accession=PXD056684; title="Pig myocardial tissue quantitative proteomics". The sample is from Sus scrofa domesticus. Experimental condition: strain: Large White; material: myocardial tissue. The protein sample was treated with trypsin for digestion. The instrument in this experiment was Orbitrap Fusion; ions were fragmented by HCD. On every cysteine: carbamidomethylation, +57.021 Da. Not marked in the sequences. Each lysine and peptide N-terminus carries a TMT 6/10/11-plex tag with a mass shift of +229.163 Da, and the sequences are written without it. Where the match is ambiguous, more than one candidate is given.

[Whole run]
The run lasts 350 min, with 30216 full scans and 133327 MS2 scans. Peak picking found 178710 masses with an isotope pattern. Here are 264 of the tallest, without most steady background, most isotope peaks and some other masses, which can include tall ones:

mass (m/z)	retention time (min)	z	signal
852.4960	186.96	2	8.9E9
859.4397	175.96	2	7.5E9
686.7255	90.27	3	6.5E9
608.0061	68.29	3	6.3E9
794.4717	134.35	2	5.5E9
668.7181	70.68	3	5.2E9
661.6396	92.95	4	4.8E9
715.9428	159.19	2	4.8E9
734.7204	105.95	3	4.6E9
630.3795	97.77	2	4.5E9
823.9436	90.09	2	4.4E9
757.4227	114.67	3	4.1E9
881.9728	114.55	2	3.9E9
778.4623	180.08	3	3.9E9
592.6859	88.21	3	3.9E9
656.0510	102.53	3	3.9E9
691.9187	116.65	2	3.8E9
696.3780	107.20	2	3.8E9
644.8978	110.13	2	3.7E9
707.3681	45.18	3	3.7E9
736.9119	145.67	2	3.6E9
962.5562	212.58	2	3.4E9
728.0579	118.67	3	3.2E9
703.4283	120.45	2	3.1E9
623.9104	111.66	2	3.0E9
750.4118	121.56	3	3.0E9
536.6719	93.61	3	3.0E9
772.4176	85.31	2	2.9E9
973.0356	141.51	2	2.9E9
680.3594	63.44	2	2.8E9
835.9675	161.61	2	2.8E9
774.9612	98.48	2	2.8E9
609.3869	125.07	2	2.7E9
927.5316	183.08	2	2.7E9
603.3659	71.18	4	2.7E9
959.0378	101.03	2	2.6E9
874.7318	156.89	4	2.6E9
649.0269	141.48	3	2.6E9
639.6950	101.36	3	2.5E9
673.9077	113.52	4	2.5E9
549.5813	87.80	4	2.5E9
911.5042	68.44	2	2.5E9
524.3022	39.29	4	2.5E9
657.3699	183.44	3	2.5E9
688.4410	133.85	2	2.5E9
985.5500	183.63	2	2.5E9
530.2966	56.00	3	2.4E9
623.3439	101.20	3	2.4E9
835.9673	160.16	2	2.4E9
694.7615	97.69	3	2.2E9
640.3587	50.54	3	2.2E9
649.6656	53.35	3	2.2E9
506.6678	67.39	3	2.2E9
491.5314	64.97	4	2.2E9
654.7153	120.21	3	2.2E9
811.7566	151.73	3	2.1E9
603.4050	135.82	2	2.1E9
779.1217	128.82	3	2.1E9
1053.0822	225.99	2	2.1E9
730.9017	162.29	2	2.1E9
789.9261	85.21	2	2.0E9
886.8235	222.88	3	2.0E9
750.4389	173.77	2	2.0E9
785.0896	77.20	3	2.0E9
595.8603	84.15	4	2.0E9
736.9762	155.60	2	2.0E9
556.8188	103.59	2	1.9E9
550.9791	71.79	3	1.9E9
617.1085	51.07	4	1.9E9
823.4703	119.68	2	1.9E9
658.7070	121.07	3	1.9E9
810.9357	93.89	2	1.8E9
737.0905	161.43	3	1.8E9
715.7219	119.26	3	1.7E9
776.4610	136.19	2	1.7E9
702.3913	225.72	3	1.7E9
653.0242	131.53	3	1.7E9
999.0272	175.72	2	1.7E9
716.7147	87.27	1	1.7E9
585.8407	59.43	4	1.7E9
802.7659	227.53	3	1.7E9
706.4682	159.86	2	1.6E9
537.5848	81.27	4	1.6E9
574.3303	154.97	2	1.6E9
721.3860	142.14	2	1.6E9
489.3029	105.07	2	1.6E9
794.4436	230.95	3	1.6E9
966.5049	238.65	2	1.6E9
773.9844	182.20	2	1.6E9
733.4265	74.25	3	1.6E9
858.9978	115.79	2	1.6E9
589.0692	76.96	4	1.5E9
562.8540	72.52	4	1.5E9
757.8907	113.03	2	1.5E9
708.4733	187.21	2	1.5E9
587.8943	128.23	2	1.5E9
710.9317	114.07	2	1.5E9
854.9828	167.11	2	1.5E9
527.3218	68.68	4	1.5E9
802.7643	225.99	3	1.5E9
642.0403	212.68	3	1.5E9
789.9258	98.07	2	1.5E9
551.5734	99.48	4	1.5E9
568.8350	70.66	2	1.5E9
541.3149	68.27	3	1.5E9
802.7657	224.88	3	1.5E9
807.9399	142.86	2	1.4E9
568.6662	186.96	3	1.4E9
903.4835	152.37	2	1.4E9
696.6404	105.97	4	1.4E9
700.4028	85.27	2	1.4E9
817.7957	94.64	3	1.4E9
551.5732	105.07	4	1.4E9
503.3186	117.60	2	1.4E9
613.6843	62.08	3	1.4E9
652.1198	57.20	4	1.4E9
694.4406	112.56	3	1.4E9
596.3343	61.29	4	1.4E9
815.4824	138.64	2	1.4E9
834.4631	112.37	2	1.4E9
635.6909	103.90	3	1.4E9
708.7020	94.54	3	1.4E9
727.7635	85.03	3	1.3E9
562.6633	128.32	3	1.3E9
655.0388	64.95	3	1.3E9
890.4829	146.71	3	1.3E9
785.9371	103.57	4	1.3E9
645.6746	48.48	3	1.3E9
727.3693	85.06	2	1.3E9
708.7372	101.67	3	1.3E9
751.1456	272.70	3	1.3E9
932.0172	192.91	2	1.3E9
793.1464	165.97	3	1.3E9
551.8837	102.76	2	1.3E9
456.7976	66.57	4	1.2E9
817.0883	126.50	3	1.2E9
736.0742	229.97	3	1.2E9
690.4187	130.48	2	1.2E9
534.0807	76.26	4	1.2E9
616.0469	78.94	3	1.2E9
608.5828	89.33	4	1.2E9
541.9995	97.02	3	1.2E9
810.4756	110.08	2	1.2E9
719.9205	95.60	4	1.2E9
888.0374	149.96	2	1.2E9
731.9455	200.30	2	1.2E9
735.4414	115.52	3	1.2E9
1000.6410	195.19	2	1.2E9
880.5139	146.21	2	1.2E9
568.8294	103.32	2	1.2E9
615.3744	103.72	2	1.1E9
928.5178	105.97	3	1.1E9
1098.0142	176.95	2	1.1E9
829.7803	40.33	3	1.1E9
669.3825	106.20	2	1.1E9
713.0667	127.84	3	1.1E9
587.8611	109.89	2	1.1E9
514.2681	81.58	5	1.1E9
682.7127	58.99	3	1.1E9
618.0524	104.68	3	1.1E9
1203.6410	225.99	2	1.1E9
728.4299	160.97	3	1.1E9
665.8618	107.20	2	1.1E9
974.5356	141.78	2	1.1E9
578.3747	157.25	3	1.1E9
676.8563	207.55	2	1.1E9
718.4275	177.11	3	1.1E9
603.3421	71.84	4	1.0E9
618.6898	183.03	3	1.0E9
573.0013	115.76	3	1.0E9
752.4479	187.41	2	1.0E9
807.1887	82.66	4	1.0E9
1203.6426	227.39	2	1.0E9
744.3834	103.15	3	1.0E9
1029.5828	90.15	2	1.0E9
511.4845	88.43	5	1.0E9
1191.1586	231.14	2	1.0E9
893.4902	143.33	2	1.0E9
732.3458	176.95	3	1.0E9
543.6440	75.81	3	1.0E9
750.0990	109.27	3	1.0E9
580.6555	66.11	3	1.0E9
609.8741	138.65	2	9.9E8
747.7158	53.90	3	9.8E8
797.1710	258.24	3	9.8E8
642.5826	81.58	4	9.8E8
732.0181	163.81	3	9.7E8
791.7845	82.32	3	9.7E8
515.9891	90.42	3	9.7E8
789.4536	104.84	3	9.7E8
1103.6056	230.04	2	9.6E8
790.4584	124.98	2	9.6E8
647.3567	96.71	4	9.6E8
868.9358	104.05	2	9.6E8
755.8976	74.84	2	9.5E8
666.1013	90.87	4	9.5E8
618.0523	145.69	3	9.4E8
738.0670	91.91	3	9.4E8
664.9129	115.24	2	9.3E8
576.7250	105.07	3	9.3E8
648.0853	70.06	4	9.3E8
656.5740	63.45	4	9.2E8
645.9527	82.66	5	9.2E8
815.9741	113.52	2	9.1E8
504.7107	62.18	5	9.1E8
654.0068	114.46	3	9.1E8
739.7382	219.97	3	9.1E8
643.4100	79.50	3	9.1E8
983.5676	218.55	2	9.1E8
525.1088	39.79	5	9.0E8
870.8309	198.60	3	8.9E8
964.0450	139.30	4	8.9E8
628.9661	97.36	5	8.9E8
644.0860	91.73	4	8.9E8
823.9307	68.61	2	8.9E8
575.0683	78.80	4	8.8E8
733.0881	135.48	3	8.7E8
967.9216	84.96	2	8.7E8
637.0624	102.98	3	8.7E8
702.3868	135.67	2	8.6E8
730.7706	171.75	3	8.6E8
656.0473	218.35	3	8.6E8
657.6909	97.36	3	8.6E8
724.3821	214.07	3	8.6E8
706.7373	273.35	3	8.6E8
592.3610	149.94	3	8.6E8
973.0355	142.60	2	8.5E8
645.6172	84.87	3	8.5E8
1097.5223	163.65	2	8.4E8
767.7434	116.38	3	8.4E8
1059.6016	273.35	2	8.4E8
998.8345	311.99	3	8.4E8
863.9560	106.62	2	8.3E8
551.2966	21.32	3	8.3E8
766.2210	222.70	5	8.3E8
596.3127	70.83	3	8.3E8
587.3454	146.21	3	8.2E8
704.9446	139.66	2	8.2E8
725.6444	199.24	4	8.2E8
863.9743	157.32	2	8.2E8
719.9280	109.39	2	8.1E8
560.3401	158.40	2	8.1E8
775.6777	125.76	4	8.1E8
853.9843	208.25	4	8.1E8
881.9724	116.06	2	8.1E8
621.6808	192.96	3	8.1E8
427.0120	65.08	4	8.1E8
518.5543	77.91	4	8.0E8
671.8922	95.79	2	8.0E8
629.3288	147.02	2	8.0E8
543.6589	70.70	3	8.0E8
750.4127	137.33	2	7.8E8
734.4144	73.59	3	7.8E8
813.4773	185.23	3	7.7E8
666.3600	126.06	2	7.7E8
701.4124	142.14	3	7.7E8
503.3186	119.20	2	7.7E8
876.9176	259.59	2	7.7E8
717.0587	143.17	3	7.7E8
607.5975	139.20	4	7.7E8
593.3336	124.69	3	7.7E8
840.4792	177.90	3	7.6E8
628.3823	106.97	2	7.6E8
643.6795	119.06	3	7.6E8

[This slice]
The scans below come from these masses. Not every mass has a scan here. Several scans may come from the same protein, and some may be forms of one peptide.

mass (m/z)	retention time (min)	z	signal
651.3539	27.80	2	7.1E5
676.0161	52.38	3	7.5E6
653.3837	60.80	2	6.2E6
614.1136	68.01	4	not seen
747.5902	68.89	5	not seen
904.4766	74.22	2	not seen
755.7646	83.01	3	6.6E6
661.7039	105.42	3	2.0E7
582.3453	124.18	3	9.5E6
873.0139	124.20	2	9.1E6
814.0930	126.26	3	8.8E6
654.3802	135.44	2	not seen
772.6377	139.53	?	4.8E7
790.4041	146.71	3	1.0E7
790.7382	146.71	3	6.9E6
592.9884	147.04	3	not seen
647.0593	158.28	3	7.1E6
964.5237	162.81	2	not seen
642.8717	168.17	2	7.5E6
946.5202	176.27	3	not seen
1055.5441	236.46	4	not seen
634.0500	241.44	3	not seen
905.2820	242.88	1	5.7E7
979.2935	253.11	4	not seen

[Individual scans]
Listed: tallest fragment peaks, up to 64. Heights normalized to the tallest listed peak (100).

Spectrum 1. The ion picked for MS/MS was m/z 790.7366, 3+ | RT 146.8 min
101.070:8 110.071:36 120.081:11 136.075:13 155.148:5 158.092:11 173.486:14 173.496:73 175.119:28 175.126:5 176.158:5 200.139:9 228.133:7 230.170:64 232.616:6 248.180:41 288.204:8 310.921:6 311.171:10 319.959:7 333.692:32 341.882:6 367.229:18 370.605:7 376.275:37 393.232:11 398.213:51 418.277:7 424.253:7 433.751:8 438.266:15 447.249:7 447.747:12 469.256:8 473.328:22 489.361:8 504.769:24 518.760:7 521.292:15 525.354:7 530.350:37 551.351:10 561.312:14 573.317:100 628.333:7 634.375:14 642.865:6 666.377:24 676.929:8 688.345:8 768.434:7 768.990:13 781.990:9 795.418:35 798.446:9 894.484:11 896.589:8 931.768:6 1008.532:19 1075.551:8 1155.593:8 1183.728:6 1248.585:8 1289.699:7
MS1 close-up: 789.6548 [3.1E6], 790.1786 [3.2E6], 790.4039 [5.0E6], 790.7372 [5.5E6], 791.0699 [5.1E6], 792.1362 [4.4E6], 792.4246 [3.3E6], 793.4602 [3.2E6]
Ions assigned:
- 101.070: Imm-Q
- 110.071: Imm-H
- 158.092: y1-NH3
- 175.119: y1
- 200.139: internal-NL-CO
- 228.133: internal-NL
- 230.170: tag ion
- 288.204: y2
- 333.692: b4(2+)
- 367.229: b1
- 398.213: b5(2+)
- 438.266: b2
- 447.747: b6(2+)
- 504.769: b7(2+)
- 551.351: b3
- 561.312: b8(2+)
- 573.317: y5
- 666.377: b4
- 688.345: y6
- 795.418: b5
- 894.484: b6
- 1008.532: b7
Sequence: HALDEVNLASCQLDPMGLR isolated at M+2
How sure: 95%

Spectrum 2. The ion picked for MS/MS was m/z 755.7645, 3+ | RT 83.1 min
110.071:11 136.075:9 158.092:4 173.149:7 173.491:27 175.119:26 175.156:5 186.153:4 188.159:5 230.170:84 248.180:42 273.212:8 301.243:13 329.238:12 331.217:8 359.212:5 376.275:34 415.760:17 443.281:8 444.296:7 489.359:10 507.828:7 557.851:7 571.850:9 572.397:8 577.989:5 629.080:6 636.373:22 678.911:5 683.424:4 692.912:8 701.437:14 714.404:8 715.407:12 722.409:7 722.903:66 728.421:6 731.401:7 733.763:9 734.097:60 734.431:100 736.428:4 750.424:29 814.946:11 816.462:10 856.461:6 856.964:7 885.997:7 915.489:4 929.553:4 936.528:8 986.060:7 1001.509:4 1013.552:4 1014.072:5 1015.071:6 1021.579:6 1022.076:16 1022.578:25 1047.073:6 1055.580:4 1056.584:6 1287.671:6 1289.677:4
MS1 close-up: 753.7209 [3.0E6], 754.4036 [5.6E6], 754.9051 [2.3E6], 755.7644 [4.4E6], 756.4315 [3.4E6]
Ions assigned: nothing assigned
Sequence: none found

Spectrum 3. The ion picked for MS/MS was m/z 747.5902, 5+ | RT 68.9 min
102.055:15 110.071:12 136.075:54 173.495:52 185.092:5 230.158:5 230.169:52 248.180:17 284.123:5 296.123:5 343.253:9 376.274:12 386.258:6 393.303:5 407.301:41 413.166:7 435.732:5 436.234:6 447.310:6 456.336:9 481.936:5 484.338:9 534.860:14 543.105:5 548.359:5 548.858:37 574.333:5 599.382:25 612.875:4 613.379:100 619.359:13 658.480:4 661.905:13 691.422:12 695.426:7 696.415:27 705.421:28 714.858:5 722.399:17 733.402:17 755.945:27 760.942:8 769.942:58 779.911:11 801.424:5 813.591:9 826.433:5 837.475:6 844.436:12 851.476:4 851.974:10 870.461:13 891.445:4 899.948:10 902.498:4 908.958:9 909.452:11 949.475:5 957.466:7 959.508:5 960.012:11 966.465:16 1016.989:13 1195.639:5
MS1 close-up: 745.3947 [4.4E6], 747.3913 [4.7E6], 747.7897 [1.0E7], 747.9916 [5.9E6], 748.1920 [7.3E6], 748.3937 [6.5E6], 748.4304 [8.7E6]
Ions assigned:
- 102.055: Imm-E
- 110.071: Imm-H
- 136.075: Imm-Y
- 185.092: internal-PS
- 230.169: tag ion
- 284.123: internal-PGE
- 343.253: b1
- 407.301: b3(2+)
- 413.166: internal-PGEE
- 435.732: y5(2+)
- 447.310: b4-NH3(2+)
- 456.336: b2
- 481.936: y8(3+)
- 484.338: b5(2+)
- 548.858: b6(2+)
- 574.333: internal-DTK
- 613.379: b7(2+)
- 619.359: y3
- 661.905: b8(2+)
- 696.415: b9-H2O(2+)
- 705.421: b9(2+)
- 722.399: y8(2+)
- 733.402: y4
- 760.942: b10-H2O(2+)
- 769.942: b10(2+)
- 779.911: y9(2+)
- 813.591: b3
- 844.436: y10(2+)
- 851.476: b11(2+)
- 870.461: y5
- 899.948: y11-H2O(2+)
- 908.958: y11(2+)
- 909.452: y11(2+) M+1
- 957.466: y12-H2O(2+)
- 959.508: b13(2+)
- 960.012: b13(2+) M+1
- 966.465: y12(2+)
- 1016.989: y13(2+)
Sequence: LLKPGEEPSEYTDEEDTKDHNKQD
How sure: 99%

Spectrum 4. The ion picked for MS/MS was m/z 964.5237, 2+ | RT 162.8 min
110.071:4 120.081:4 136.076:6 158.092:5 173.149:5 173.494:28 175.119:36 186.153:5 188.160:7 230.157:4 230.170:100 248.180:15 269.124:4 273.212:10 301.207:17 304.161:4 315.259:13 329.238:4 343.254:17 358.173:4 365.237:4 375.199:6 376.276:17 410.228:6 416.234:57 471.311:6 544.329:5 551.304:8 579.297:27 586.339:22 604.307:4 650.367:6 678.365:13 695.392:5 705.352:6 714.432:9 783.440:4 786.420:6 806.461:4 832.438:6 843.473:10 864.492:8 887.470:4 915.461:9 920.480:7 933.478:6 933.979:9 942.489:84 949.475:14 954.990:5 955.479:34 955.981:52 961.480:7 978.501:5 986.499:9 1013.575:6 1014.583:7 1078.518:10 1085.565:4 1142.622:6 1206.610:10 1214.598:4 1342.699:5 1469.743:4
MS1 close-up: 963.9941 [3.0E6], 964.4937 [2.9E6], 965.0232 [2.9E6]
Ions assigned: nothing assigned
Sequence: unknown

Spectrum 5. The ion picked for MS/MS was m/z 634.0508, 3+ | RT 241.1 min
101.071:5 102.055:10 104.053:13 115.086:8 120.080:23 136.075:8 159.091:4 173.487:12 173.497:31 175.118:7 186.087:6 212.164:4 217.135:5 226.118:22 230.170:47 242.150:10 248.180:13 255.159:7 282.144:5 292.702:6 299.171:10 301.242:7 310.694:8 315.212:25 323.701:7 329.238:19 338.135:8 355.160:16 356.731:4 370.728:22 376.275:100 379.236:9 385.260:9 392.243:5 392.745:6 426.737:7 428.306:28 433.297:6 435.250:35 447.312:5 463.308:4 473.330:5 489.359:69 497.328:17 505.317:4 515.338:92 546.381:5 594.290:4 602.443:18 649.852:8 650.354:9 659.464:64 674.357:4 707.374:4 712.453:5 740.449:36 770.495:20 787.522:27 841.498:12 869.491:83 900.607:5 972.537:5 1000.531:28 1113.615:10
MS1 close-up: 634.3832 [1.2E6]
Ions assigned:
- 101.071: Imm-Q
- 102.055: Imm-E
- 104.053: Imm-M
- 186.087: internal-QG
- 226.118: internal-PQ
- 230.170: tag ion
- 242.150: internal-LQ
- 299.171: internal-LQG
- 301.242: a1
- 329.238: b1
- 355.160: internal-PQE
- 376.275: y1
- 428.306: b2
- 489.359: y2
- 497.328: b3-H2O
- 515.338: b3
- 602.443: y3
- 659.464: y4
- 712.453: a5
- 740.449: b5
- 770.495: y5-NH3
- 787.522: y5
- 841.498: a6
- 869.491: b6
- 900.607: y6
- 972.537: a7
- 1000.531: b7
- 1113.615: b8
Sequence: VVSPQEMLQGLLK
How sure: 99%

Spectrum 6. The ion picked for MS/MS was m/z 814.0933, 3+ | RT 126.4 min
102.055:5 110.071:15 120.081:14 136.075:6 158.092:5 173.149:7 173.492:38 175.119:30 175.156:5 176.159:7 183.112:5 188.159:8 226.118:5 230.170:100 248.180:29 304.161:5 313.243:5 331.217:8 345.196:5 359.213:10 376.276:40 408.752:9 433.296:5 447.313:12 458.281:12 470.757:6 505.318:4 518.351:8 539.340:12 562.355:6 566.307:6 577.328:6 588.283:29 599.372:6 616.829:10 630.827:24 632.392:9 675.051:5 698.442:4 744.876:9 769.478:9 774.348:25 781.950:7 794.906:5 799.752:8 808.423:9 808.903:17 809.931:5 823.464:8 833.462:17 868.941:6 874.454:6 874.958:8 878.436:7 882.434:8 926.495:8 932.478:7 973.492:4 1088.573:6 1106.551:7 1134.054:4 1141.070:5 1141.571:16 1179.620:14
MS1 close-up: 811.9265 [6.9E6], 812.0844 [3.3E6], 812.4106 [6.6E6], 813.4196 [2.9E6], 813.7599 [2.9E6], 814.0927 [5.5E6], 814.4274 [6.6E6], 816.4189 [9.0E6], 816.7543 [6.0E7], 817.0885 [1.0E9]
Ions assigned:
- 102.055: Imm-E
- 120.081: Imm-F
- 158.092: y1-NH3
- 175.119: y1
- 230.170: tag ion
- 331.217: a1
- 359.213: b1
- 566.307: b6(2+)
- 577.328: y5
- 588.283: b3
- 630.827: b7(2+)
- 744.876: b9(2+)
- 774.348: b5
- 808.903: b10(2+)
- 823.464: y7
- 833.462: y12(2+)
- 882.434: b11(2+)
- 926.495: y14(2+)
- 973.492: b13-H2O(2+)
- 1179.620: y10
Sequence: ENDADKEPMQFVTSTLR isolated at M+1
How sure: 99%

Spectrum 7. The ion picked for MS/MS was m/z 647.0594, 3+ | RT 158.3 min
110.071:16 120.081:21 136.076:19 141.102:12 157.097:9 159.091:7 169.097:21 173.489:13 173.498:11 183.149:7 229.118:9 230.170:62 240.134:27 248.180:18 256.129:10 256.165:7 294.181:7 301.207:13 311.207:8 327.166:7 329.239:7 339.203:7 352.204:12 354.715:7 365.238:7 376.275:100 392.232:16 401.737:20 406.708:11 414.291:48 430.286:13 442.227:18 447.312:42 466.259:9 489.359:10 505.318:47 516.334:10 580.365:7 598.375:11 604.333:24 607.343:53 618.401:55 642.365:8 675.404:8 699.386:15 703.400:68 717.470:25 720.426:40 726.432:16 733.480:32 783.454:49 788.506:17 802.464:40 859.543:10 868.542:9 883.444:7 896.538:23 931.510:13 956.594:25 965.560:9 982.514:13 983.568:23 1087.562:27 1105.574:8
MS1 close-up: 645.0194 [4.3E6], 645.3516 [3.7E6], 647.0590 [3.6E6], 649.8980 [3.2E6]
Ions assigned:
- 230.170: tag ion
- 240.134: internal-PAA
- 256.129: internal-SPA
- 301.207: b1
- 327.166: internal-SPAA
- 339.203: internal-PAAV
- 376.275: y1
- 414.291: b2
- 505.318: y2
- 580.365: b4-H2O
- 598.375: b4
- 618.401: y3
- 717.470: y4
- 726.432: b5
- 783.454: b6
- 788.506: y5
- 859.543: y6
- 868.542: a7
- 896.538: b7
- 956.594: y7
- 965.560: b8-H2O
- 983.568: b8
Sequence: ALPSQGLSPAAVLEK
How sure: 99%

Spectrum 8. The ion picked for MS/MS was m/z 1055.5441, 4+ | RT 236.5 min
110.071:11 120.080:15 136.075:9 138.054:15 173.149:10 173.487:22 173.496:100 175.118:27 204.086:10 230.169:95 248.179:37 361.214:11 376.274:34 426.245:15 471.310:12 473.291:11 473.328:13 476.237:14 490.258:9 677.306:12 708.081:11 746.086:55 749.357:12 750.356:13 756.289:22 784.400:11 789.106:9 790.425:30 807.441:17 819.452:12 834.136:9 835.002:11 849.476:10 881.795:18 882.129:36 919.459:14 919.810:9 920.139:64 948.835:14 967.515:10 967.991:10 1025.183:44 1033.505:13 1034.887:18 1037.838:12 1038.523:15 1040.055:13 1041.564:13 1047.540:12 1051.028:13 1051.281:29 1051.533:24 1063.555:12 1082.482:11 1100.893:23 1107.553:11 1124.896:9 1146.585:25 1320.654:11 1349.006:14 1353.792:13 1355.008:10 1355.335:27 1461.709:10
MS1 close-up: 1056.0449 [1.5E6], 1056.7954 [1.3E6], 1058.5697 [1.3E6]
Ions assigned:
- 120.080: Imm-F
- 136.075: Imm-Y
- 175.118: y1
- 230.169: tag ion
- 361.214: y3
- 471.310: b3
- 490.258: y4
- 746.086: b14(3+)
- 749.357: y6
- 789.106: b15(3+)
- 790.425: b10(2+)
- 881.795: b17(3+)
- 882.129: b17(3+) M+1
- 919.459: y8
- 920.139: b18(3+)
- 1025.183: b21(3+)
- 1033.505: y9
- 1051.028: parent-H2O(4+)
- 1051.281: parent-NH3(4+)
- 1051.533: parent-NH3(4+) M+1
- 1100.893: b23(3+)
- 1107.553: b8
- 1146.585: y10
- 1320.654: y21(2+)
- 1349.006: b30(3+)
Sequence: GLATFCLDKDALKDEYDDLSDLNAVQMESVR
How sure: 90%

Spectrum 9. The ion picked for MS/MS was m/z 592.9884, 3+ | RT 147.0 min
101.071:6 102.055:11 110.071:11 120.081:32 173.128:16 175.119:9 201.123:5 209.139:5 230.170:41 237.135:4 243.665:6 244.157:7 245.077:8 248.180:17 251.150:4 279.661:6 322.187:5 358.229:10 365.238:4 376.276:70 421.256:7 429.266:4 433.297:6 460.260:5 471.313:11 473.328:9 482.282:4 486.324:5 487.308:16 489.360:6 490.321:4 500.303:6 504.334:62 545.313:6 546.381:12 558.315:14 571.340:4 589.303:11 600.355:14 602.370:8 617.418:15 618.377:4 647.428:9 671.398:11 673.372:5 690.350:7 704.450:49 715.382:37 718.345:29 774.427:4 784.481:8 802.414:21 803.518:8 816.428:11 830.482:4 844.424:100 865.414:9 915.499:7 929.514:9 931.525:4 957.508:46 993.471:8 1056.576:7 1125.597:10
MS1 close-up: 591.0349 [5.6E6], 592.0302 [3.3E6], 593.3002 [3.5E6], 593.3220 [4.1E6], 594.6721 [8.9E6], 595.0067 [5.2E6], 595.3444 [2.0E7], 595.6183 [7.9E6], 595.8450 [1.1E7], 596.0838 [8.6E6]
Ions assigned:
- 101.071: Imm-Q
- 102.055: Imm-E
- 110.071: Imm-H
- 120.081: Imm-F
- 175.119: y1
- 230.170: tag ion
- 279.661: y4(2+)
- 322.187: y2
- 421.256: y3
- 460.260: b2
- 558.315: y4
- 589.303: b3
- 671.398: y5
- 690.350: a4
- 718.345: b4
- 784.481: y6
- 865.414: b5
- 993.471: b6
Sequence: TEEEFQLLHVFR
How sure: 99%
Likely co-fragmented peptide: TSIAIDTIINQK (3+, m/z 592.36): y1 376.276, y2 504.334, b4 602.370, y3 618.377, b6 830.482, b7 931.525

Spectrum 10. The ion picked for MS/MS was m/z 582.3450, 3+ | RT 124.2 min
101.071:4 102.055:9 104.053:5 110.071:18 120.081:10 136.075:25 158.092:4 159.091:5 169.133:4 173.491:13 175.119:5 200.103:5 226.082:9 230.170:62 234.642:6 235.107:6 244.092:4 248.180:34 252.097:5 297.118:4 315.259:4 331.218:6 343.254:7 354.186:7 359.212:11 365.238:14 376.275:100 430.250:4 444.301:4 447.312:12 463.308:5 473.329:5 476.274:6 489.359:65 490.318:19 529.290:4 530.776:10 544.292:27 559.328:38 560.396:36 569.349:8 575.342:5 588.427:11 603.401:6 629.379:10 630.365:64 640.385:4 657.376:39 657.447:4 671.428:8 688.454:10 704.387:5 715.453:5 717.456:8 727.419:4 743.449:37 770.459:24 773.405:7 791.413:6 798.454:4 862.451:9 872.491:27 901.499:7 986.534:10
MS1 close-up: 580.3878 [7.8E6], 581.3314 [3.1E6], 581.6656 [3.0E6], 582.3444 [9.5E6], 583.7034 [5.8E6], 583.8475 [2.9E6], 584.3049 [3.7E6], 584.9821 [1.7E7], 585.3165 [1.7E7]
Ions assigned:
- 101.071: Imm-Q
- 102.055: Imm-E
- 200.103: internal-AQ
- 226.082: internal-EN-H2O
- 230.170: tag ion
- 244.092: internal-EN
- 331.218: b1
- 376.275: y1
- 444.301: b2
- 489.359: y2
- 559.328: b3
- 560.396: y3
- 630.365: b4
- 671.428: y4-NH3
- 688.454: y4
- 715.453: a5
- 743.449: b5
- 872.491: b6
- 986.534: b7
Sequence: TLDALENAQAIK
How sure: 99%
Likely co-fragmented peptide: M(ox)VVESAYEVIK (3+, m/z 581.33): b2 476.274, b3 575.342, y3 588.427, b4 704.387, b5 791.413, b6 862.451

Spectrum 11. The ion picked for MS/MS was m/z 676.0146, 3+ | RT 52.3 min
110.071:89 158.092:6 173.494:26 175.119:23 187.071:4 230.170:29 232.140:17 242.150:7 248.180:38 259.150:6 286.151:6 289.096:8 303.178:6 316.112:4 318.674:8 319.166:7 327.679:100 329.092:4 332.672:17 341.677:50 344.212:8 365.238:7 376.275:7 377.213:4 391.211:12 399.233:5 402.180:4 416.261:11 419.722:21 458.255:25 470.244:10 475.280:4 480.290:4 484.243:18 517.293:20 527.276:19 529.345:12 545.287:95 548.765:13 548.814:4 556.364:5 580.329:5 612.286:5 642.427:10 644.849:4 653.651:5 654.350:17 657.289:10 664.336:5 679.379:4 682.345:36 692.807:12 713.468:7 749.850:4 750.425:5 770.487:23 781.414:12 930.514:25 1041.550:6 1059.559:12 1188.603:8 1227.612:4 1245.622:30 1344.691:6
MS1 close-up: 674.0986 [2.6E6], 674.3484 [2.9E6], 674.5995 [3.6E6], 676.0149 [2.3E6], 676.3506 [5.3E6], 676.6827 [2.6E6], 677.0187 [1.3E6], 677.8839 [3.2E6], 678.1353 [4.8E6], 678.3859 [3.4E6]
Ions assigned:
- 110.071: Imm-H
- 158.092: y1-NH3
- 175.119: y1
- 187.071: internal-GE
- 230.170: tag ion
- 242.150: internal-LQ
- 286.151: y2-NH3
- 289.096: internal-CGA
- 303.178: y2
- 316.112: internal-GEE
- 332.672: b4-H2O(2+)
- 341.677: b4(2+)
- 344.212: b1
- 391.211: b5(2+)
- 399.233: y3-NH3
- 402.180: internal-CGAL
- 416.261: y3
- 419.722: b6(2+)
- 458.255: b2
- 484.243: b7(2+)
- 517.293: a3
- 527.276: b3-H2O
- 529.345: y4
- 545.287: b3
- 548.765: b8(2+)
- 642.427: y5
- 654.350: a4
- 657.289: b10(2+)
- 664.336: b4-H2O
- 682.345: b4
- 692.807: b11(2+)
- 713.468: y6
- 770.487: y7
- 781.414: b5
- 930.514: y8
- 1041.550: y9-H2O
- 1059.559: y9
- 1188.603: y10
- 1227.612: y11-H2O
- 1245.622: y11
- 1344.691: y12
Sequence: NNSHVGEECGALLLQR
How sure: 99%

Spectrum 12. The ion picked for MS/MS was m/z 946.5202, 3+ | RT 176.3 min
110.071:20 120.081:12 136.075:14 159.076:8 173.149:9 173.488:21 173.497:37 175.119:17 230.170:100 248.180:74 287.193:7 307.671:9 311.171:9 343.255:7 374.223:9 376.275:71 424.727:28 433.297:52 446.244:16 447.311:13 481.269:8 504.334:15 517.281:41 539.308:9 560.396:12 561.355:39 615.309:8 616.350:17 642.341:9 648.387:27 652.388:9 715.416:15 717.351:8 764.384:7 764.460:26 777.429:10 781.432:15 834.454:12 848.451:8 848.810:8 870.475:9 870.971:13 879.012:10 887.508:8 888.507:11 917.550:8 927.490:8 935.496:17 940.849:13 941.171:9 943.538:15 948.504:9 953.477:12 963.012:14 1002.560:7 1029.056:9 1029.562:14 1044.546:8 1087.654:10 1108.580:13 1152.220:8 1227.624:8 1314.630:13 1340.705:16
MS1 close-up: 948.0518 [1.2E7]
Ions assigned:
- 120.081: Imm-F
- 230.170: tag ion
- 287.193: b1
- 374.223: b2
- 616.350: b4
- 652.388: y3
- 715.416: b5
- 764.460: b10(2+)
- 781.432: y4
- 940.849: parent-NH3(3+)
- 948.504: y12(2+)
- 953.477: y6
- 1029.056: b15(2+)
- 1029.562: b15(2+) M+1
Sequence: GSLEVLNLKDVEEGDEKFE
How sure: 90%

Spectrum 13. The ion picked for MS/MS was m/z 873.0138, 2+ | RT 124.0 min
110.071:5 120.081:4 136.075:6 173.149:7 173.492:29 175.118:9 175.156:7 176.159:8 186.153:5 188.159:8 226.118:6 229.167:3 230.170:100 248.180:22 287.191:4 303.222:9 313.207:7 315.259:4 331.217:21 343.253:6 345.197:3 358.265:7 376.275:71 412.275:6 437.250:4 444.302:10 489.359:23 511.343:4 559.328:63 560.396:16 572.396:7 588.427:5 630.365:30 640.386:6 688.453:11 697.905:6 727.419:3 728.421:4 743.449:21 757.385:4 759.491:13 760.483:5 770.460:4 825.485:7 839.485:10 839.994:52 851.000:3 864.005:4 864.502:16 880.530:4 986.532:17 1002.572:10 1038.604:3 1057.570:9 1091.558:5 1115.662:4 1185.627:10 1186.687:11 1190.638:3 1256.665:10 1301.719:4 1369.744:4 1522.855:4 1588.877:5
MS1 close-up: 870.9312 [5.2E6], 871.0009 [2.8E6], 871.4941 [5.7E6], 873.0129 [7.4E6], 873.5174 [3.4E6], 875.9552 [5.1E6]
Same neutral mass as scan 10, in a different charge state and at about the same time. The peaks in common include scan 10's b3, b4, b5, b7, y1, y2, y3 and y4.
Ions assigned:
- 230.170: tag ion
- 303.222: a1
- 331.217: b1
- 358.265: y1-H2O
- 376.275: y1
- 444.302: b2
- 489.359: y2
- 559.328: b3
- 560.396: y3
- 630.365: b4
- 688.453: y4
- 743.449: b5
- 759.491: y5
- 864.005: parent-H2O(2+)
- 864.502: parent-NH3(2+)
- 986.532: b7
- 1002.572: y7
- 1057.570: b8
- 1115.662: y8
- 1185.627: b9
- 1186.687: y9
- 1256.665: b10
- 1301.719: y10
- 1369.744: b11
Sequence: TLDALENAQAIK
How sure: 99%

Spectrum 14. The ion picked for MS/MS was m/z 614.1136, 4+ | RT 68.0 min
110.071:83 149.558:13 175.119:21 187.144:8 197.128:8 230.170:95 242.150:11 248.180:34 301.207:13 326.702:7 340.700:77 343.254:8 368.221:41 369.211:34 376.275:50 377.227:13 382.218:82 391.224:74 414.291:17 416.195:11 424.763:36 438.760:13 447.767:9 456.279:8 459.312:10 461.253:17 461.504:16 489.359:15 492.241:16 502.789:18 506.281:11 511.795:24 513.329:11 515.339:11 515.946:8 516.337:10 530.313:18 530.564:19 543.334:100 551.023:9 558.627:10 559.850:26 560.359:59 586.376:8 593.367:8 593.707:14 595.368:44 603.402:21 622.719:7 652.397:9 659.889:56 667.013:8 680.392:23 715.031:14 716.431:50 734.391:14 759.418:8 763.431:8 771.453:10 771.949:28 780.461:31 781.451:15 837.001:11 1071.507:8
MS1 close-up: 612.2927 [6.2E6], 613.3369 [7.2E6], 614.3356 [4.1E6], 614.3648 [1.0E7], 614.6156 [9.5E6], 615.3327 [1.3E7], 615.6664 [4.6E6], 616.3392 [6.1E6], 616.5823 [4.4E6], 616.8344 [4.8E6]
Ions assigned:
- 110.071: Imm-H
- 230.170: tag ion
- 242.150: internal-LQ
- 301.207: b1
- 340.700: b4(2+)
- 376.275: y1
- 382.218: b5-H2O(2+)
- 391.224: b5(2+)
- 414.291: b2
- 438.760: b6-H2O(2+)
- 447.767: b6(2+)
- 456.279: internal-TLQL
- 459.312: y4(2+)
- 502.789: b7-H2O(2+)
- 511.795: b7(2+)
- 515.339: a3
- 516.337: y5(2+)
- 543.334: b3
- 559.850: y6(2+)
- 560.359: y3
- 595.368: y7(2+)
- 652.397: a4
- 659.889: y8(2+)
- 680.392: b4
- 716.431: y9(2+)
- 763.431: b5-H2O
- 771.453: y10-H2O(2+)
- 771.949: y10-NH3(2+)
- 780.461: y10(2+)
- 837.001: y11(2+)
Sequence: AIEHTLQLEASNKPSK
How sure: 99%

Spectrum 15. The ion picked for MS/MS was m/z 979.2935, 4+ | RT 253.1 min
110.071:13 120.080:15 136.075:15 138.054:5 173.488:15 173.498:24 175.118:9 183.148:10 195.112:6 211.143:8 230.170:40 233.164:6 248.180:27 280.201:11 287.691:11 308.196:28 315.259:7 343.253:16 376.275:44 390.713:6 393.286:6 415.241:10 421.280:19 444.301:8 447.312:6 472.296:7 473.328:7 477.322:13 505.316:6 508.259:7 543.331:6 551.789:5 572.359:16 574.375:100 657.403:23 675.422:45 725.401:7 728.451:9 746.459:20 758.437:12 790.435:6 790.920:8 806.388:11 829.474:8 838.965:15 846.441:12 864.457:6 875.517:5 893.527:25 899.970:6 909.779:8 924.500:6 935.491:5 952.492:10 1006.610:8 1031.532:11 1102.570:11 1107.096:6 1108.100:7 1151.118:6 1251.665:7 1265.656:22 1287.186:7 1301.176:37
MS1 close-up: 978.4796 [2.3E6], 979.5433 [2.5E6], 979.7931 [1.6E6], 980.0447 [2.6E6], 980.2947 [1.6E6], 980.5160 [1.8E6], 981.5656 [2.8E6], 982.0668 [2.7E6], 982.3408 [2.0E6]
Ions assigned:
- 120.080: Imm-F
- 136.075: Imm-Y
- 183.148: internal-PL-CO
- 195.112: internal-PP
- 211.143: internal-PL
- 230.170: tag ion
- 287.691: y3(2+)
- 308.196: internal-PPI
- 315.259: a1
- 343.253: b1
- 376.275: y1
- 421.280: internal-PPII
- 444.301: b2
- 473.328: a3
- 477.322: y2
- 572.359: b4
- 574.375: y3
- 657.403: y10(2+)
- 675.422: y4
- 728.451: y5-H2O
- 746.459: y5
- 758.437: b5
- 829.474: b6
- 875.517: y6-H2O
- 893.527: y6
- 952.492: b16(2+)
- 1006.610: y7
- 1031.532: b8
- 1102.570: b9
- 1107.096: b19(2+)
- 1301.176: b23(2+)
Sequence: LTGAWASDAYSPQGLRPLVSTEAPPIIFATPTK
How sure: 99%

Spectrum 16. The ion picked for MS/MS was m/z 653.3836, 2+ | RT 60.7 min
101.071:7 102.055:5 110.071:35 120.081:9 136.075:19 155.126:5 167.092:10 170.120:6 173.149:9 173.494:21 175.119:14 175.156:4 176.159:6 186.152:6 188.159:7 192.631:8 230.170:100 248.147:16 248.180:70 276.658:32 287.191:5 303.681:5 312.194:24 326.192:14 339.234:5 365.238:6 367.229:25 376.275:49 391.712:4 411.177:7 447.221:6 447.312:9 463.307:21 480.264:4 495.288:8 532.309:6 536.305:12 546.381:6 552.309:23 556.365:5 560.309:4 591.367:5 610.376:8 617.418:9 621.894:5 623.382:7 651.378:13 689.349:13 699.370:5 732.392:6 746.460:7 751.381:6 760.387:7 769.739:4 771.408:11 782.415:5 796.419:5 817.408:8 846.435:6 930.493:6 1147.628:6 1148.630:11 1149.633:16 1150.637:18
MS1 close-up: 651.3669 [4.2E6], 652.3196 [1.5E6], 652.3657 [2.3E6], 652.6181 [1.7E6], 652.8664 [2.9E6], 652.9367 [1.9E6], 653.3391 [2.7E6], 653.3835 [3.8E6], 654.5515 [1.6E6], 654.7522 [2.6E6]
Ions assigned:
- 102.055: Imm-E
- 230.170: tag ion
- 287.191: b1
- 376.275: y1
- 447.221: b2
- 532.309: a3
- 546.381: y3
- 560.309: b3
- 617.418: y4
- 689.349: b4
- 732.392: a5
- 746.460: y5
- 760.387: b5
- 817.408: b6
- 930.493: b7
Sequence: GCLEAGIK
How sure: 99%

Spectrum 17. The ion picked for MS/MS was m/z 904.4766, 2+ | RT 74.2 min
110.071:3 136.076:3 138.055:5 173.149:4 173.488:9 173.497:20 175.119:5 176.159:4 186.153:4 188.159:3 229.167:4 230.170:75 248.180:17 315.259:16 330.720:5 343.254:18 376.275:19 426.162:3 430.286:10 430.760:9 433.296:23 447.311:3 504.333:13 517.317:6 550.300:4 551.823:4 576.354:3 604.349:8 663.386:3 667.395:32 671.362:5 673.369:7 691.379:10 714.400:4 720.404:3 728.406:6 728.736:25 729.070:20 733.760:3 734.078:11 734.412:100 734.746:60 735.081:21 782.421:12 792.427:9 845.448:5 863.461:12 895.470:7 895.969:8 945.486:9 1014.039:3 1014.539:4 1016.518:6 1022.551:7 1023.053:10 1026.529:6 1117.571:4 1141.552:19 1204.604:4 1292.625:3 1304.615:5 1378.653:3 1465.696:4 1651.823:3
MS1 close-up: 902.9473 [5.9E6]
Ions assigned:
- 136.076: Imm-Y
- 230.170: tag ion
- 315.259: a1
- 343.254: b1
- 376.275: y1
- 430.286: b2
- 433.296: y2
- 504.333: y3
- 517.317: b3
- 576.354: a4
- 604.349: b4
- 663.386: a5
- 667.395: y4
- 673.369: b5-H2O
- 691.379: b5
- 782.421: y5
- 792.427: b6
- 845.448: b7-H2O
- 863.461: b7
- 895.470: parent-H2O(2+)
- 895.969: parent-NH3(2+)
- 945.486: y6
- 1016.518: y7
- 1026.529: b8
- 1117.571: y8
- 1141.552: b9
- 1204.604: y9
- 1304.615: b10
- 1378.653: y11
- 1465.696: y12
Sequence: LSSSSTAYDYAGK
How sure: 99%

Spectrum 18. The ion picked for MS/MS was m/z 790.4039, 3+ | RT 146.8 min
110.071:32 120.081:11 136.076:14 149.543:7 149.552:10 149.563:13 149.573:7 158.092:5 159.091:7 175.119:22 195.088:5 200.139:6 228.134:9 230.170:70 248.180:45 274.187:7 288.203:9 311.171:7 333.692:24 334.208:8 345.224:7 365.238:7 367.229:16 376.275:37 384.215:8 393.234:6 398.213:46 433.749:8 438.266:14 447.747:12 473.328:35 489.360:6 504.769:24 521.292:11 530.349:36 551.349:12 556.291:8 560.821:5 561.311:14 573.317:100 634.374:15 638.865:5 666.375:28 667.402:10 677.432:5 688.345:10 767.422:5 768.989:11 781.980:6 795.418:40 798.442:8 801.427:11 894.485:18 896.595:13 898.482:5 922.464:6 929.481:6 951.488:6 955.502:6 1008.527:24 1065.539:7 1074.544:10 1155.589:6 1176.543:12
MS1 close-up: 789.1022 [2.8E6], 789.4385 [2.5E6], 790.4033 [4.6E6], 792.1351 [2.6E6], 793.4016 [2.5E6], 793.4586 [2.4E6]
Ions assigned:
- 110.071: Imm-H
- 158.092: y1-NH3
- 175.119: y1
- 200.139: internal-NL-CO
- 228.134: internal-NL
- 230.170: tag ion
- 288.203: y2
- 333.692: b4(2+)
- 345.224: y3
- 367.229: b1
- 398.213: b5(2+)
- 438.266: b2
- 447.747: b6(2+)
- 504.769: b7(2+)
- 551.349: b3
- 556.291: y5-NH3
- 561.311: b8(2+)
- 573.317: y5
- 666.375: b4
- 688.345: y6
- 767.422: a5
- 795.418: b5
- 801.427: y7
- 894.485: b6
- 929.481: y8
- 1008.527: b7
- 1176.543: y10
Sequence: HALDEVNLASCQLDPMGLR isolated at M+1
How sure: 99%

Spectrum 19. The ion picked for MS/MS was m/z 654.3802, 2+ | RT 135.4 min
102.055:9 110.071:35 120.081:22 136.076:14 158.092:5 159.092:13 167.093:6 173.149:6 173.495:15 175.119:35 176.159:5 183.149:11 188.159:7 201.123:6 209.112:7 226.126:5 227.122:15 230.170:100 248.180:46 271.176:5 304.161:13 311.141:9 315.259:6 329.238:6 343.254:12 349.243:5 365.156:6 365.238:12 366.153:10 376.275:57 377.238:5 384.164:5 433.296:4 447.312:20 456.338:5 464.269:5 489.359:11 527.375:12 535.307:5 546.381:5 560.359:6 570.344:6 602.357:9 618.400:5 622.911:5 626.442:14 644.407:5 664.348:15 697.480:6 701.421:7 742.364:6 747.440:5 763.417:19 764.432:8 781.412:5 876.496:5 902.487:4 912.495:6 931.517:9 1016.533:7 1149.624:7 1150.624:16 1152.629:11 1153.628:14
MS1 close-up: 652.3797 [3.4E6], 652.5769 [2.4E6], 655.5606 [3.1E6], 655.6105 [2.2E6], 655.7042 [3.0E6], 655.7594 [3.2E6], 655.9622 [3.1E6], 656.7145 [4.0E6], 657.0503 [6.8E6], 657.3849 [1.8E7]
Ions assigned:
- 102.055: Imm-E
- 120.081: Imm-F
- 158.092: y1-NH3
- 175.119: y1
- 230.170: tag ion
- 271.176: y2-NH3
- 349.243: a1
- 377.238: b1
- 464.269: b2
- 535.307: b3
- 644.407: y6
- 664.348: b4
- 763.417: b5
- 876.496: b6
- 931.517: y9
Sequence: FSAEVLGSLR
How sure: 99%

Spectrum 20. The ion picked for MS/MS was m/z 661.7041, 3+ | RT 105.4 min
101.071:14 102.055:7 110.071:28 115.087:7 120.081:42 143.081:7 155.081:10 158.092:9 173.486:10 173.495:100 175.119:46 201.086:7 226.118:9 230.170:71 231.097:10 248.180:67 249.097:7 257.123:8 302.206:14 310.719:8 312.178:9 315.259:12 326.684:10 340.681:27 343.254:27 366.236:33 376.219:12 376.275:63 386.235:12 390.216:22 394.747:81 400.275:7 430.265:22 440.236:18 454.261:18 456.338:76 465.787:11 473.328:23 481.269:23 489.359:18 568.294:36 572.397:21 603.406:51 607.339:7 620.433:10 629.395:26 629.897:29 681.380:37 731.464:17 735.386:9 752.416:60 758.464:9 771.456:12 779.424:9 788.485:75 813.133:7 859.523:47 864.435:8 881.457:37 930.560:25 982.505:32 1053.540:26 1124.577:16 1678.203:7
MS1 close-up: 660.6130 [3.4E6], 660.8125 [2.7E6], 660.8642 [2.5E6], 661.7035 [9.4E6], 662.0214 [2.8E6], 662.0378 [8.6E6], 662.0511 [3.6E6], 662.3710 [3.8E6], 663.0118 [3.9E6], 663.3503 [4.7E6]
Ions assigned:
- 101.071: Imm-Q
- 102.055: Imm-E
- 110.071: Imm-H
- 115.087: internal-AA-CO
- 120.081: Imm-F
- 143.081: internal-AA
- 158.092: y1-NH3
- 175.119: y1
- 201.086: internal-EA
- 230.170: tag ion
- 231.097: internal-TE
- 257.123: internal-QQ
- 312.178: y2
- 315.259: a1
- 343.254: b1
- 440.236: y3
- 456.338: b2
- 568.294: y4
- 603.406: b3
- 681.380: y5
- 731.464: b4
- 735.386: y6-NH3
- 752.416: y6
- 771.456: b5-NH3
- 788.485: b5
- 859.523: b6
- 864.435: y7-NH3
- 881.457: y7
- 930.560: b7
- 982.505: y8
- 1053.540: y9
- 1124.577: y10
Sequence: LLFQGAAATEAIQQHR
How sure: 99%

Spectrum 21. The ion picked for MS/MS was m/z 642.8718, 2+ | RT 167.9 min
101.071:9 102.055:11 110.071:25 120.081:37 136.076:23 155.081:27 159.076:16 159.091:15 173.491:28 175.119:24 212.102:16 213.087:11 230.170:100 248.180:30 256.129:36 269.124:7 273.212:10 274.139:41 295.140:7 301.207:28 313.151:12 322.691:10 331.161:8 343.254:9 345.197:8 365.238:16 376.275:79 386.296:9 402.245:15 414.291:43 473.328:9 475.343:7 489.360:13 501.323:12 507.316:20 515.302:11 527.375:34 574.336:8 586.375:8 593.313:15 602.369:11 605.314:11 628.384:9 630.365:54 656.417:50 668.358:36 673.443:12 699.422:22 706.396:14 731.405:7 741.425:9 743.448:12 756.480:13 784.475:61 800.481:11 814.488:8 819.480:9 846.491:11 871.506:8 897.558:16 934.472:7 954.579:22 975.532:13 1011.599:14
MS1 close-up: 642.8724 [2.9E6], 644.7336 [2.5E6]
Ions assigned:
- 101.071: Imm-Q
- 102.055: y1-H2O
- 159.076: y2-H2O
- 212.102: internal-GGP
- 230.170: tag ion
- 256.129: y3-H2O
- 269.124: internal-GGPG
- 273.212: a1
- 274.139: y3
- 301.207: b1
- 313.151: y4-H2O
- 331.161: y4
- 386.296: a2
- 414.291: b2
- 527.375: b3
- 656.417: b4
- 756.480: a5
- 784.475: b5
- 897.558: b6
- 954.579: b7
- 1011.599: b8
Sequence: ALLEQLGGPGT
How sure: 99%

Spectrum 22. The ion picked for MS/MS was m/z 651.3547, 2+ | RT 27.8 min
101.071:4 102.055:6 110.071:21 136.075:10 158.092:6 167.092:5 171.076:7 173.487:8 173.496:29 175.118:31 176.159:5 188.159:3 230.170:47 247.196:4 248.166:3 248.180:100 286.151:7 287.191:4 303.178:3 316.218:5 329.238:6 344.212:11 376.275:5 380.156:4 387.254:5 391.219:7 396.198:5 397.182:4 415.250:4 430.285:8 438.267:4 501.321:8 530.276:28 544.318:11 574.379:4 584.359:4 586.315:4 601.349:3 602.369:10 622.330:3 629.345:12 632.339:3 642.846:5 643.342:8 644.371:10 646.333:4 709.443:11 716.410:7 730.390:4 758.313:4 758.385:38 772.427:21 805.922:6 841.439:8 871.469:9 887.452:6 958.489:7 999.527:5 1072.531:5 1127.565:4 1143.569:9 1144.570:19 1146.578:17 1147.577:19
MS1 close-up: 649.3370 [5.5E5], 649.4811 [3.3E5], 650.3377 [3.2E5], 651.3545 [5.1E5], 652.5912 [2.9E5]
Ions assigned:
- 101.071: Imm-Q
- 102.055: Imm-E
- 158.092: y1-NH3
- 175.118: y1
- 230.170: tag ion
- 286.151: y2-NH3
- 303.178: y2
- 316.218: a1
- 344.212: b1
- 387.254: a2
- 415.250: b2
- 530.276: b3
- 544.318: y4
- 601.349: a4
- 629.345: b4
- 730.390: a5
- 758.385: b5
- 772.427: y6
- 871.469: b6
- 887.452: y7
- 958.489: y8
- 999.527: b7
Sequence: NADVELQQR
How sure: 99%

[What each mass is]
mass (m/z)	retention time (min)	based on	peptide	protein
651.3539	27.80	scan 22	NADVELQQR	AP2A1
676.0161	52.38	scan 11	NNSHVGEECGALLLQR	SERHL2
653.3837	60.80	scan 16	GCLEAGIK	NLR family member X1 (A0A480X387)
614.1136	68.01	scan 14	AIEHTLQLEASNKPSK	SERHL2
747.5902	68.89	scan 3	LLKPGEEPSEYTDEEDTKDHNKQD	PGRMC2
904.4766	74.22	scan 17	LSSSSTAYDYAGK	COX7A2L
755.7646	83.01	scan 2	unassigned	-
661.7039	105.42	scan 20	LLFQGAAATEAIQQHR	NLR family member X1 (A0A480X387)
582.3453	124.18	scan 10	TLDALENAQAIK	NLR family member X1 (A0A480X387)
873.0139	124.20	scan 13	TLDALENAQAIK	NLR family member X1 (A0A480X387)
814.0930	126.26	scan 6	ENDADKEPMQFVTSTLR isolated at M+1	SERHL2
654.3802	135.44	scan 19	FSAEVLGSLR	NLR family member X1 (A0A480X387)
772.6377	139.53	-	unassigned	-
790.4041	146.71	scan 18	HALDEVNLASCQLDPMGLR isolated at M+1	NLR family member X1 (A0A480X387)
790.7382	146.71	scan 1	HALDEVNLASCQLDPMGLR isolated at M+2	NLR family member X1 (A0A480X387)
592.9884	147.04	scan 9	TEEEFQLLHVFR	NLR family member X1 (A0A480X387)
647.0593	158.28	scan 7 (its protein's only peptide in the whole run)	ALPSQGLSPAAVLEK	SGPL1 (rests on one peptide)
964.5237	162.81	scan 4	unassigned	-
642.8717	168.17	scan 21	ALLEQLGGPGT	NLR family member X1 (A0A480X387)
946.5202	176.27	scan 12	GSLEVLNLKDVEEGDEKFE	SBDS
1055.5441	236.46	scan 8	GLATFCLDKDALKDEYDDLSDLNAVQMESVR	PGRMC2
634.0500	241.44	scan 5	VVSPQEMLQGLLK	SERHL2
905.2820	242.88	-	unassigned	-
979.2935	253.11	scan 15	LTGAWASDAYSPQGLRPLVSTEAPPIIFATPTK	COX7A2L

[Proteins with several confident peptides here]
- Scans 1, 9, 10, 13, 16, 18, 19, 20 and 21: 7 peptides of NLR family member X1 (A0A480X387). These scans cover residues 68-83, 451-470, 648-659, 690-699, 725-743 and 965-975 of its 975 residues.
- Scans 3 and 8: 2 peptides of Membrane-associated progesterone receptor component 1 (PGRMC2, A0A4X1VFE0). These scans cover residues 352-382 and 398-421 of its 421 residues.
- Scans 5, 6, 11 and 14: 4 peptides of Serine hydrolase like 2 (SERHL2, A0A4X1W3U6). These scans cover residues 147-191 and 249-265 of its 351 residues.
- Scans 15 and 17: 2 peptides of Cytochrome c oxidase subunit 7A2-like, mitochondrial (COX7A2L, A0A8D1LT61). These scans cover residues 12-57 of its 140 residues.